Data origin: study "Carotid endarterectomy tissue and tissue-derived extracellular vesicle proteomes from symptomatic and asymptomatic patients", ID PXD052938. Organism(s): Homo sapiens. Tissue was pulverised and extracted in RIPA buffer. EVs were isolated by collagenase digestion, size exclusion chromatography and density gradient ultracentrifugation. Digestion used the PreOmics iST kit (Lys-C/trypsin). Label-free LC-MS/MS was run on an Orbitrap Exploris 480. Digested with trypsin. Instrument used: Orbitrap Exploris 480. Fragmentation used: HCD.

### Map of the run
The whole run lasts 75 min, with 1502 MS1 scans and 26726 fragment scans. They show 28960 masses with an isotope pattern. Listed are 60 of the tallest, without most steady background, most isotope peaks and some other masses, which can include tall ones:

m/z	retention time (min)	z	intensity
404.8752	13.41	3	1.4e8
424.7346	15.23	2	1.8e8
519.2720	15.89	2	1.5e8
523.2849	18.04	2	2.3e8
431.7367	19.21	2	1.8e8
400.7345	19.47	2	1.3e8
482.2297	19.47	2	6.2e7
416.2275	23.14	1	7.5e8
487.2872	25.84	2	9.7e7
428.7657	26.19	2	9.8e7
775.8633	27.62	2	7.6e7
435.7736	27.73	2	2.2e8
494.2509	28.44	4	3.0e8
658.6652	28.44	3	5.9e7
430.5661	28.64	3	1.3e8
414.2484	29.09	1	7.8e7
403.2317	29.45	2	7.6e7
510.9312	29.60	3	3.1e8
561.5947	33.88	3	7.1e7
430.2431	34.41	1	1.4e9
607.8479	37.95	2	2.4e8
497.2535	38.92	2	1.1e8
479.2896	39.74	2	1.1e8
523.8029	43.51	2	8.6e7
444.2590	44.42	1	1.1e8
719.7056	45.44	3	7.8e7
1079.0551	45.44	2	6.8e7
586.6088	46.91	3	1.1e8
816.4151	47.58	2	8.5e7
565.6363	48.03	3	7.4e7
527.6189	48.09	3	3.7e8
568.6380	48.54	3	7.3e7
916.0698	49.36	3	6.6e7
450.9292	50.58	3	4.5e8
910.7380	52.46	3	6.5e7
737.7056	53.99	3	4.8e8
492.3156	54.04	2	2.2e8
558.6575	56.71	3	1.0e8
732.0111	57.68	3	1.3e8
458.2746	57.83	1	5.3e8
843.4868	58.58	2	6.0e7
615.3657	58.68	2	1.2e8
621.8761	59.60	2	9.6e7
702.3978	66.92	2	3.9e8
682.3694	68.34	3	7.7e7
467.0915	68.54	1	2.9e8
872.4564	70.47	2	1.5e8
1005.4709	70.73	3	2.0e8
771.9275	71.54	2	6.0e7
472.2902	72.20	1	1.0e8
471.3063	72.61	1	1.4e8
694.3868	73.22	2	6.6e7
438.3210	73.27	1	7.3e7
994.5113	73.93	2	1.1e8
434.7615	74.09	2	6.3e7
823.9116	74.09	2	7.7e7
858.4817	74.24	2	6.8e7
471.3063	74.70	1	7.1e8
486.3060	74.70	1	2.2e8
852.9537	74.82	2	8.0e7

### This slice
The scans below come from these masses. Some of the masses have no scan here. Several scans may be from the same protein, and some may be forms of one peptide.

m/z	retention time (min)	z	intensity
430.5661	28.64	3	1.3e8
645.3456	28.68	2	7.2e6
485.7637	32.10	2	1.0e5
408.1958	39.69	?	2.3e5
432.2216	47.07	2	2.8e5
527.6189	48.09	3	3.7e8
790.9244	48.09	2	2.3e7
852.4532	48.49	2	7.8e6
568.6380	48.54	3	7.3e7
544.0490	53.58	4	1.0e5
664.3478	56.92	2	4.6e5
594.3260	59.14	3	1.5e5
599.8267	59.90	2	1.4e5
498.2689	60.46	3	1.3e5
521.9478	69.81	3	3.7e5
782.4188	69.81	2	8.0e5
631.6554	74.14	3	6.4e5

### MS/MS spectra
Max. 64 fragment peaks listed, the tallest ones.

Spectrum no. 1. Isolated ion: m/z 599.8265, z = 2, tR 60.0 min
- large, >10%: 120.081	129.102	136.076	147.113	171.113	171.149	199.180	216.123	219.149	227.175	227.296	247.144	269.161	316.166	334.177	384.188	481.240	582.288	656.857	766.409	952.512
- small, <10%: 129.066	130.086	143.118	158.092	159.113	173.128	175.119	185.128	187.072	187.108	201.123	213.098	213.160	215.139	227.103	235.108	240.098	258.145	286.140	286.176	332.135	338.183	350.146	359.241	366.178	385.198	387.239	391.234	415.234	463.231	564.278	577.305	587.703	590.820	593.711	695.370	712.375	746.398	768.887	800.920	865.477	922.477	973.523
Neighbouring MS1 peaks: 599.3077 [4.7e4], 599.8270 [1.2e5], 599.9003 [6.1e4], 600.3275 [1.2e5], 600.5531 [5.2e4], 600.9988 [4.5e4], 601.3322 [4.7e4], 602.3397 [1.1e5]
Peak annotations: 120.081 is immonium F | 143.118 is int VA-CO | 159.113 is int SV-CO | 171.113 is int VA | 185.128 is int AI | 187.108 is int SV | 215.139 is int IT | 219.149 is a2 | 235.108 is int FS | 247.144 is b2 | 258.145 is int SVA | 269.161 is y2 | 286.176 is int AIT | 316.166 is b3-H2O | 334.177 is b3 | 350.146 is int PDH | 366.178 is y3-H2O | 384.188 is y3 | 415.234 is b4-H2O | 463.231 is y4-H2O | 481.240 is y4 | 564.278 is y5-H2O | 582.288 is y5 | 590.820 is precursor-H2O^2 | 695.370 is y6 | 766.409 is y7 | 865.477 is y8 | 952.512 is y9
Best hit: VFSVAITPDHL [confident, 99%]
From: Collagen alpha-1(VI) chain (COL6A1, P12109)

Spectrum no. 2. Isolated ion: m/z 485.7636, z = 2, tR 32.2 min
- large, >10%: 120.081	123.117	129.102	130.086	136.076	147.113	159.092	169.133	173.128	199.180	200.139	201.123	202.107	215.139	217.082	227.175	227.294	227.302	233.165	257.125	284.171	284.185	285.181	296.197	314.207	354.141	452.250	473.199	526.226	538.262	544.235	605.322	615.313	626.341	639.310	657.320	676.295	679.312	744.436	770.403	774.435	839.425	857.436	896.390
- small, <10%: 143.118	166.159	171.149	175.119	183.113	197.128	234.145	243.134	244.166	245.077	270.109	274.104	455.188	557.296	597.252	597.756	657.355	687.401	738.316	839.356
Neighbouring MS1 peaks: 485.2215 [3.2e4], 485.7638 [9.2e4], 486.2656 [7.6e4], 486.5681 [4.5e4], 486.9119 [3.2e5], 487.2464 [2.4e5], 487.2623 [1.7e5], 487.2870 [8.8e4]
Peak annotations: 173.128 is a2 | 183.113 is b2-H2O | 201.123 is b2 | 257.125 is y2 | 296.197 is b3-H2O | 314.207 is b3 | 354.141 is y3-H2O | 455.188 is y4-H2O | 473.199 is y4 | 526.226 is y5-H2O | 544.235 is y5 | 639.310 is y6-H2O | 657.320 is y6 | 770.403 is y7 | 839.425 is y8-H2O | 857.436 is y8
Best hit: LSIIATDHT [confident, 99%]
From: Collagen alpha-1(VI) chain (COL6A1, P12109)

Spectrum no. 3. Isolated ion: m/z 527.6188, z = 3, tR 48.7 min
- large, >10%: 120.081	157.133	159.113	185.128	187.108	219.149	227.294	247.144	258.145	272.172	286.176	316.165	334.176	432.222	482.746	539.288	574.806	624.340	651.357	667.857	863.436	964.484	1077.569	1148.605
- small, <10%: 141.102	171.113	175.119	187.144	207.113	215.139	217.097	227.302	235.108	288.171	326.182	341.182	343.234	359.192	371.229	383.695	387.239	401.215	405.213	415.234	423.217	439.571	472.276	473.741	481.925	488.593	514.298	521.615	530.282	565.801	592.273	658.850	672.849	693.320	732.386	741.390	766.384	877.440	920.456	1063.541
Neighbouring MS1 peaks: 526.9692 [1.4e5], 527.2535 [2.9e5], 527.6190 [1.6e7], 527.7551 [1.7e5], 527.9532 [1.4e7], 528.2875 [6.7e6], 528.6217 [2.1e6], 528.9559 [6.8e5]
Relative to scan 1, this peptide measures about 382.20 Da heavier. The peaks in common include that scan's b2 and b3. Moved by the same mass: scan 1's y2 to 651.357 (y5 here), y3 to 766.384 (y6 here), y4 to 863.436 (y7 here), y5 to 964.484 (y8 here), y6 to 1077.569 (y9 here).
Peak annotations: 120.081 is immonium F | 157.133 is int AI-CO | 159.113 is int SV-CO | 171.113 is int VA | 175.119 is y1 | 185.128 is int AI | 187.108 is int SV | 187.144 is int IT-CO | 207.113 is int FS-CO | 215.139 is int IT | 217.097 is int FS-H2O | 219.149 is a2 | 235.108 is int FS | 247.144 is b2 | 258.145 is int SVA | 272.172 is y2 | 286.176 is int AIT | 316.165 is b3-H2O | 326.182 is y5^2 | 334.176 is b3 | 371.229 is int SVAI | 383.695 is y6^2 | 401.215 is y3 | 405.213 is int FSVA | 415.234 is b4-H2O | 423.217 is y7-H2O^2 | 432.222 is y7^2 | 473.741 is y8-H2O^2 | 482.746 is y8^2 | 514.298 is y4 | 521.615 is precursor-H2O^3 | 530.282 is y9-H2O^2 | 539.288 is y9^2 | 565.801 is y10-H2O^2 | 574.806 is y10^2 | 592.273 is int PDHLE | 624.340 is y11^2 | 651.357 is y5 | 658.850 is y12-H2O^2 | 667.857 is y12^2 | 732.386 is y13-H2O^2 | 741.390 is y13^2 | 766.384 is y6 | 863.436 is y7 | 964.484 is y8 | 1077.569 is y9 | 1148.605 is y10
Best hit: VFSVAITPDHLEPR [confident, 99%]
From: Collagen alpha-1(VI) chain (COL6A1, P12109)

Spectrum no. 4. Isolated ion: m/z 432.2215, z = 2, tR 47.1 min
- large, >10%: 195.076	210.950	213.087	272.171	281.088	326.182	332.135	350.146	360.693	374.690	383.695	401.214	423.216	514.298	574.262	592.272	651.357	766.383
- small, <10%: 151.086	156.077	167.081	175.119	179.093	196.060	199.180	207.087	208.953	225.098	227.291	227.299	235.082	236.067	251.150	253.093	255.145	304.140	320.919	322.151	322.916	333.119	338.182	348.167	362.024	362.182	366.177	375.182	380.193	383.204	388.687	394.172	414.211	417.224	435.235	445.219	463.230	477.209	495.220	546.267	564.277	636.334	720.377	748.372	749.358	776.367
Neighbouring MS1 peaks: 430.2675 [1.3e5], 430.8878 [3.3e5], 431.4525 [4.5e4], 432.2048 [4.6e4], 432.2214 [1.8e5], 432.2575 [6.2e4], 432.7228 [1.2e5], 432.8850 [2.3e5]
Relative to scan 3, this peptide measures about 717.41 Da lighter. Recurring here: that scan's y1, y2, y3, y4, y5, y5^2, y6 and y6^2.
Peak annotations: 175.119 is y1 | 195.076 is b2-H2O | 213.087 is b2 | 225.098 is int DH-CO | 251.150 is int HL | 253.093 is int DH | 255.145 is y2-NH3 | 272.171 is y2 | 322.151 is a3 | 326.182 is y5^2 | 332.135 is b3-H2O | 350.146 is b3 | 362.182 is int HLE-H2O | 366.177 is int DHL | 374.690 is y6-H2O^2 | 375.182 is y6-NH3^2 | 380.193 is int HLE | 383.204 is y3-H2O | 383.695 is y6^2 | 401.214 is y3 | 423.216 is precursor-H2O^2 | 435.235 is a4 | 445.219 is b4-H2O | 463.230 is b4 | 495.220 is int DHLE | 514.298 is y4 | 564.277 is a5 | 574.262 is b5-H2O | 592.272 is b5 | 651.357 is y5 | 748.372 is y6-H2O | 749.358 is y6-NH3 | 766.383 is y6
Best hit: PDHLEPR [confident, 99%]
From: Collagen alpha-1(VI) chain (COL6A1, P12109)

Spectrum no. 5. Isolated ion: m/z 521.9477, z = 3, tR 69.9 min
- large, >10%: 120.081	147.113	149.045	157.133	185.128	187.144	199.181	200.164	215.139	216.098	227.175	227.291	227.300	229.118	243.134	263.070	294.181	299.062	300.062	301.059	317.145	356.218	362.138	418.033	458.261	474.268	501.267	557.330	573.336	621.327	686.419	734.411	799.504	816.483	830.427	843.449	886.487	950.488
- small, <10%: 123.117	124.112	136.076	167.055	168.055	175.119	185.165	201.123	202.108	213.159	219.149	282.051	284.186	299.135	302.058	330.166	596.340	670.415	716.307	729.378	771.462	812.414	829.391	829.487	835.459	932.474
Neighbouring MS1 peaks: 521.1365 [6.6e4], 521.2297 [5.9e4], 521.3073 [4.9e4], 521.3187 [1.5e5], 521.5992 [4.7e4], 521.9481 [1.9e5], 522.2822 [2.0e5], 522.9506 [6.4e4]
Peak annotations: 147.113 is y1 | 157.133 is a2 | 185.128 is b2 | 299.135 is int SQT-H2O | 317.145 is int SQT | 330.166 is int TID | 362.138 is int VDM(ox) | 458.261 is y4-CH4SO | 501.267 is b5 | 557.330 is y5-CH4SO | 596.340 is b6-H2O | 621.327 is y5 | 670.415 is y6-CH4SO | 729.378 is b7 | 734.411 is y6 | 771.462 is y7-CH4SO | 812.414 is b8-H2O | 830.427 is b8 | 835.459 is y7 | 886.487 is y8-CH4SO | 932.474 is y8-H2O | 950.488 is y8
Best hit: AISQTIDTIVDM(ox)IK [confident, 99%]
From: Collagen alpha-1(VI) chain (COL6A1, P12109)

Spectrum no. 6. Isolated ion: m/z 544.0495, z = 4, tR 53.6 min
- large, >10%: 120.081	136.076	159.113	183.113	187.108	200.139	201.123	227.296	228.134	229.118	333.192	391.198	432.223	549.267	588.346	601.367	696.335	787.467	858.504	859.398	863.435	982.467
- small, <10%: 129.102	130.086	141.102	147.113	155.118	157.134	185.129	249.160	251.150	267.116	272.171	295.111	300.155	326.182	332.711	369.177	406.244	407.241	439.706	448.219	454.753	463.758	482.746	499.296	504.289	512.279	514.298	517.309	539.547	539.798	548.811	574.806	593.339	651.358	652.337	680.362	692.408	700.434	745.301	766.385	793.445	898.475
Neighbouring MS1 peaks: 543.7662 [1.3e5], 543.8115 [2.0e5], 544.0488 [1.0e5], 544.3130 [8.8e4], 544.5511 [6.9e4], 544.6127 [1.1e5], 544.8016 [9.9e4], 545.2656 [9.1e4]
Relative to scan 3, this peptide measures about 592.33 Da heavier. Shared peaks include scan 3's y4, y5, y5^2, y6, y7, y7^2, y8^2 and y10^2.
Peak annotations: 120.081 is immonium F | 251.150 is b2 | 272.171 is y2 | 326.182 is y5^2 | 407.241 is b4 | 432.223 is y7^2 | 454.753 is b8-H2O^2 | 463.758 is b8^2 | 482.746 is y8^2 | 504.289 is b9-H2O^2 | 514.298 is y4 | 539.547 is precursor-H2O^4 | 539.798 is precursor-NH3^4 | 548.811 is b10^2 | 574.806 is y10^2 | 593.339 is b5 | 651.358 is y5 | 692.408 is b6 | 766.385 is y6 | 863.435 is y7
Best hit: HLGVK(cm)VFSVAITPDHLEPR [likely, 75%]
From: Collagen alpha-1(VI) chain (COL6A1, P12109), if the peptide is right

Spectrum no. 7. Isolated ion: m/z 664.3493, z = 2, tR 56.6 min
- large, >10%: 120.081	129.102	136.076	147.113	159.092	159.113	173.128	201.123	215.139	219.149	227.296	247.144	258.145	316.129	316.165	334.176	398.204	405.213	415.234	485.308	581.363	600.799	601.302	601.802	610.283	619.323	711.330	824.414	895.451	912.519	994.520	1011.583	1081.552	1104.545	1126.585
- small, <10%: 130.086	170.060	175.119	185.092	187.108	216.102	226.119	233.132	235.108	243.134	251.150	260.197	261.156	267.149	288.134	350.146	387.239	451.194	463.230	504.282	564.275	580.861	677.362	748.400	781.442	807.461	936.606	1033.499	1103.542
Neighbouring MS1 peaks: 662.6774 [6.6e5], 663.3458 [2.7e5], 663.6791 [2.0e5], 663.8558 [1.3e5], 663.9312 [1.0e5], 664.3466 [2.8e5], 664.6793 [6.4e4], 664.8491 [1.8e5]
Relative to scan 1, the neutral mass is about 129.05 Da heavier. Recurring here: scan 1's b2 and b3. Shifted by that mass: scan 1's y2 to 398.204 (y3 here), y4 to 610.283 (y5 here), y5 to 711.330 (y6 here), y6 to 824.414 (y7 here), y7 to 895.451 (y8 here).
Peak annotations: 120.081 is immonium F | 159.113 is int SV-CO | 187.108 is int SV | 215.139 is int IT | 219.149 is a2 | 235.108 is int FS | 243.134 is y2-H2O | 247.144 is b2 | 251.150 is int HL | 258.145 is int SVA | 316.165 is b3-H2O | 334.176 is b3 | 350.146 is int PDH | 398.204 is y3 | 405.213 is int FSVA | 415.234 is b4-H2O | 451.194 is int TPDH | 463.230 is int PDHL | 504.282 is b5 | 610.283 is y5 | 711.330 is y6 | 824.414 is y7 | 895.451 is y8 | 994.520 is y9 | 1081.552 is y10
Best hit: VFSVAITPDHLE [confident, 99%]
From: Collagen alpha-1(VI) chain (COL6A1, P12109)

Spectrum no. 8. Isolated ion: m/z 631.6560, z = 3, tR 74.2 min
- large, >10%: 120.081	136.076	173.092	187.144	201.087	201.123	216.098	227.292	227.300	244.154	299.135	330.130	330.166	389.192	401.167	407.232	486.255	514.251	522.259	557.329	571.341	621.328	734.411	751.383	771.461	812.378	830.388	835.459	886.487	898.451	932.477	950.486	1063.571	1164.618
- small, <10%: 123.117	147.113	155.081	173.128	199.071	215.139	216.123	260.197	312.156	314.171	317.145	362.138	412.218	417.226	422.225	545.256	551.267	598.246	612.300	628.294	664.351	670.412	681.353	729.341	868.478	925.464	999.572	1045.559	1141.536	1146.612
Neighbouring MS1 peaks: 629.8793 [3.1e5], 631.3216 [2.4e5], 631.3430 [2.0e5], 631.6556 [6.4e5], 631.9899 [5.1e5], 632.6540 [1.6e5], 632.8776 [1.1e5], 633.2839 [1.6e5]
Compared with scan 5, this peptide measures about 329.12 Da heavier. Shared peaks include scan 5's y1, y5, y6, y7 and y8. Shifted by that mass: that scan's b2 to 514.251 (b5 here), b5 to 830.388 (b8 here).
Peak annotations: 147.113 is y1 | 173.092 is a2 | 173.128 is int IS-CO | 187.144 is int TI-CO | 201.087 is b2 | 201.123 is int IS | 215.139 is int TI | 216.098 is int SQ | 260.197 is y2 | 299.135 is int SQT-H2O | 312.156 is int TID-H2O | 314.171 is int EAI | 317.145 is int SQT | 330.130 is b3 | 330.166 is int TID | 362.138 is int VDM(ox) | 401.167 is b4 | 407.232 is y3 | 486.255 is a5 | 514.251 is b5 | 522.259 is y4 | 557.329 is y5-CH4SO | 621.328 is y5 | 670.412 is y6-CH4SO | 681.353 is y12-H2O^2 | 729.341 is b7 | 734.411 is y6 | 771.461 is y7-CH4SO | 812.378 is b8-H2O | 830.388 is b8 | 835.459 is y7 | 886.487 is y8-CH4SO | 925.464 is b9-H2O | 932.477 is y8-H2O | 950.486 is y8 | 999.572 is y9-CH4SO | 1045.559 is y9-H2O | 1063.571 is y9 | 1141.536 is b11-H2O | 1146.612 is y10-H2O | 1164.618 is y10
Best hit: AEEAISQTIDTIVDM(ox)IK [confident, 99%]
From: Collagen alpha-1(VI) chain (COL6A1, P12109)

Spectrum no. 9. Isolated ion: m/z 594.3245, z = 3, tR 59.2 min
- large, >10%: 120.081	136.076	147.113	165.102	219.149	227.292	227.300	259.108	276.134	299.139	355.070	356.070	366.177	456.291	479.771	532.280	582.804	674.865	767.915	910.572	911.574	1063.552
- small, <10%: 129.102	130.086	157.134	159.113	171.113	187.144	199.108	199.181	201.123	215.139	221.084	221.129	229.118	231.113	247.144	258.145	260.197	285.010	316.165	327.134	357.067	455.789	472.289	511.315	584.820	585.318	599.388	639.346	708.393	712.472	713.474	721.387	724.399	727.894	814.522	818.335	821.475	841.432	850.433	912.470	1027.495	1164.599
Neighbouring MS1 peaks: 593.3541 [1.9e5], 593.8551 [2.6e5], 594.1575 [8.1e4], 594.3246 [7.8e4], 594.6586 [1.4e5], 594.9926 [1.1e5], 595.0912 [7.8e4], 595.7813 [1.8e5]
Against scan 3, the neutral mass is about 200.12 Da heavier. The peaks in common include scan 3's b2. Shifted by that mass, divided by the ion's charge: scan 3's y2 to 472.289 (y4 here), y7 to 1063.552 (y9 here), y7^2 to 532.280 (y9^2 here), y8 to 1164.599 (y10 here), y8^2 to 582.804 (y10^2 here).
Peak annotations: 120.081 is immonium F | 201.123 is y2-H2O | 219.149 is a2 | 247.144 is b2 | 258.145 is int SVA | 316.165 is b3-H2O | 366.177 is int DHL | 472.289 is y4 | 532.280 is y9^2 | 582.804 is y10^2 | 639.346 is y11^2 | 674.865 is y12^2 | 724.399 is y13^2 | 767.915 is y14^2 | 1063.552 is y9 | 1164.599 is y10
Best hit: VFSVAITPDHLEPRLS [probable, 90%]
From: Collagen alpha-1(VI) chain (COL6A1, P12109)

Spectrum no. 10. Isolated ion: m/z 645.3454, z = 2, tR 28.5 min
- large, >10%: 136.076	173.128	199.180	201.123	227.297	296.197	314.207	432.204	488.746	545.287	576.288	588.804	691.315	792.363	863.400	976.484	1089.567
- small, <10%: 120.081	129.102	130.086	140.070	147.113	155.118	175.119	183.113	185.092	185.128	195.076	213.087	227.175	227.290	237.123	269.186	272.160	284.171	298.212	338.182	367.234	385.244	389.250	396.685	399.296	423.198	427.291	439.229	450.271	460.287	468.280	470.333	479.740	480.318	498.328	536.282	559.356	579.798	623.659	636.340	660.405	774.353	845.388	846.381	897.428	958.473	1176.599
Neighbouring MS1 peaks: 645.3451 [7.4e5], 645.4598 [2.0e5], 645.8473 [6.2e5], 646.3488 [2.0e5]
Against scan 2, this peptide measures about 319.16 Da heavier. The peaks in common include that scan's b2 and b3. Moved by the same mass: that scan's y2 to 576.288 (y4 here), y4 to 792.363 (y6 here), y5 to 863.400 (y7 here), y6 to 976.484 (y8 here), y7 to 1089.567 (y9 here).
Peak annotations: 136.076 is immonium Y | 173.128 is a2 | 175.119 is y1 | 183.113 is b2-H2O | 185.128 is int IA | 199.180 is int II-CO | 201.123 is b2 | 227.175 is int II | 296.197 is b3-H2O | 298.212 is int IIA | 314.207 is b3 | 338.182 is y2 | 385.244 is int SIIA | 396.685 is y6^2 | 399.296 is a4 | 423.198 is y7-H2O^2 | 427.291 is b4 | 432.204 is y7^2 | 439.229 is y3 | 470.333 is a5 | 479.740 is y8-H2O^2 | 480.318 is b5-H2O | 488.746 is y8^2 | 498.328 is b5 | 536.282 is y9-H2O^2 | 545.287 is y9^2 | 576.288 is y4 | 579.798 is y10-H2O^2 | 588.804 is y10^2 | 636.340 is precursor-H2O^2 | 691.315 is y5 | 774.353 is y6-H2O | 792.363 is y6 | 845.388 is y7-H2O | 846.381 is y7-NH3 | 863.400 is y7 | 958.473 is y8-H2O | 976.484 is y8 | 1089.567 is y9 | 1176.599 is y10
Best hit: LSIIATDHTYR [confident, 99%]
From: Collagen alpha-1(VI) chain (COL6A1, P12109)

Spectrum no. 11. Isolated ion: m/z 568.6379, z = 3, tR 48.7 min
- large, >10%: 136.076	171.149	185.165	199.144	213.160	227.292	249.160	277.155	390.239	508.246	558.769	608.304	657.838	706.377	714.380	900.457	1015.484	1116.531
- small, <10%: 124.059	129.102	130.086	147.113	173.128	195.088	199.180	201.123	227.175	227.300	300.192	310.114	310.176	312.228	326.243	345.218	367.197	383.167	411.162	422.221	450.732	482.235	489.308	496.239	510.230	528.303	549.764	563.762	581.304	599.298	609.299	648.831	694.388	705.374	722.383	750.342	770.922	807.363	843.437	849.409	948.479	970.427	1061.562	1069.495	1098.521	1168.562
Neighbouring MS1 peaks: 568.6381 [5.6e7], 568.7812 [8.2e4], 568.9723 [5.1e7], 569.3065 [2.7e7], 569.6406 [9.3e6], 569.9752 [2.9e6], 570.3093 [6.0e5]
Peak annotations: 129.102 is y1-H2O | 130.086 is y1-NH3 | 136.076 is immonium Y | 147.113 is y1 | 171.149 is int VV-CO | 173.128 is int VT-CO | 185.165 is int IV-CO | 195.088 is int GH | 199.144 is int VV | 199.180 is int LI-CO | 201.123 is int VT | 213.160 is int IV | 227.175 is int LI | 249.160 is a2 | 277.155 is b2 | 300.192 is int VVT | 310.114 is int DGH | 310.176 is y2 | 312.228 is int IVV | 326.243 is int LIV | 367.197 is y3 | 390.239 is b3 | 411.162 is int TDGH | 422.221 is y7^2 | 450.732 is y8^2 | 489.308 is b4 | 496.239 is y4 | 508.246 is y9^2 | 549.764 is y10-H2O^2 | 558.769 is y10^2 | 599.298 is y11-H2O^2 | 608.304 is y11^2 | 648.831 is y12-H2O^2 | 657.838 is y12^2 | 705.374 is y13-H2O^2 | 706.377 is y6 | 714.380 is y13^2 | 770.922 is y14^2 | 843.437 is y7 | 900.457 is y8 | 1015.484 is y9 | 1098.521 is y10-H2O | 1116.531 is y10
Best hit: YLIVVTDGHPLEGYK [confident, 99%]
From: Collagen alpha-1(VI) chain (COL6A1, P12109)

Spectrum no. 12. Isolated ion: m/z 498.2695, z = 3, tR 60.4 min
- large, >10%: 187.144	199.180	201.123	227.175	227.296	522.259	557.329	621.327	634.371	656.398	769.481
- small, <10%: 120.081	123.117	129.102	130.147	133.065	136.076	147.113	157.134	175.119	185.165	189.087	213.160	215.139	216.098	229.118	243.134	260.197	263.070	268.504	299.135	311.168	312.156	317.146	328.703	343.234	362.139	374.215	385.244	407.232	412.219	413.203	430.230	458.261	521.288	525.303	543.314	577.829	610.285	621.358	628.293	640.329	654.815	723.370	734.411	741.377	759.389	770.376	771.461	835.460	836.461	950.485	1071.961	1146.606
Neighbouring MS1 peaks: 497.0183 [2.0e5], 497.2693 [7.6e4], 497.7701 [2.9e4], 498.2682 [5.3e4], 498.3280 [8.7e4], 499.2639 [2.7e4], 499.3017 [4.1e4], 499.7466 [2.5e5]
Compared with scan 5, this peptide measures about 71.03 Da lighter. Shared peaks include that scan's y1, y5, y6, y7 and y8. Moved by the same mass: scan 5's b5 to 430.230 (b4 here), b8 to 759.389 (b7 here).
Peak annotations: 129.102 is y1-H2O | 147.113 is y1 | 201.123 is b2 | 260.197 is y2 | 299.135 is int SQT-H2O | 311.168 is y5^2 | 312.156 is b3-NH3 | 317.146 is int SQT | 343.234 is y3-CH4SO | 362.139 is int VDM(ox) | 407.232 is y3 | 412.219 is b4-H2O | 413.203 is b4-NH3 | 430.230 is b4 | 458.261 is y4-CH4SO | 522.259 is y4 | 525.303 is b5-H2O | 543.314 is b5 | 557.329 is y5-CH4SO | 621.327 is y5 | 640.329 is b6-H2O | 734.411 is y6 | 741.377 is b7-H2O | 759.389 is b7 | 771.461 is y7-CH4SO | 835.460 is y7 | 836.461 is y7 iso1 | 950.485 is y8 | 1146.606 is y10-H2O
Best hit: ISQTIDTIVDM(ox)IK [confident, 99%]
From: Collagen alpha-1(VI) chain (COL6A1, P12109)

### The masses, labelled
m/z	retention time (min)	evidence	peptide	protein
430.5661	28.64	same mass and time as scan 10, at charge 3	LSIIATDHTYR	COL6A1
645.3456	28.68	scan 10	LSIIATDHTYR	COL6A1
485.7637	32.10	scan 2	LSIIATDHT	COL6A1
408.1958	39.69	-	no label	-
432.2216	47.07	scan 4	PDHLEPR	COL6A1
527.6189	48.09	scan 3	VFSVAITPDHLEPR	COL6A1
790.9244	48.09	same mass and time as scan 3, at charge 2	VFSVAITPDHLEPR	COL6A1
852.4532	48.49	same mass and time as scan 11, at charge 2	YLIVVTDGHPLEGYK	COL6A1
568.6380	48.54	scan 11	YLIVVTDGHPLEGYK	COL6A1
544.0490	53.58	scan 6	HLGVK(cm)VFSVAITPDHLEPR (uncertain)	COL6A1, if the peptide is right
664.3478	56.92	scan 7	VFSVAITPDHLE	COL6A1
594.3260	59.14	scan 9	VFSVAITPDHLEPRLS	COL6A1
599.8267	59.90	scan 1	VFSVAITPDHL	COL6A1
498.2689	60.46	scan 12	ISQTIDTIVDM(ox)IK	COL6A1
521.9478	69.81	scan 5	AISQTIDTIVDM(ox)IK	COL6A1
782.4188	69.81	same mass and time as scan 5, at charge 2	AISQTIDTIVDM(ox)IK	COL6A1
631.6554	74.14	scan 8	AEEAISQTIDTIVDM(ox)IK	COL6A1

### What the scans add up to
- Scans 1, 2, 3, 4, 5, 7, 8, 9, 10, 11 and 12: 11 peptides of Collagen alpha-1(VI) chain (COL6A1, P12109). These scans cover residues 152-166, 186-210 and 224-240 of its 1028 residues. Scan 6 may belong here too.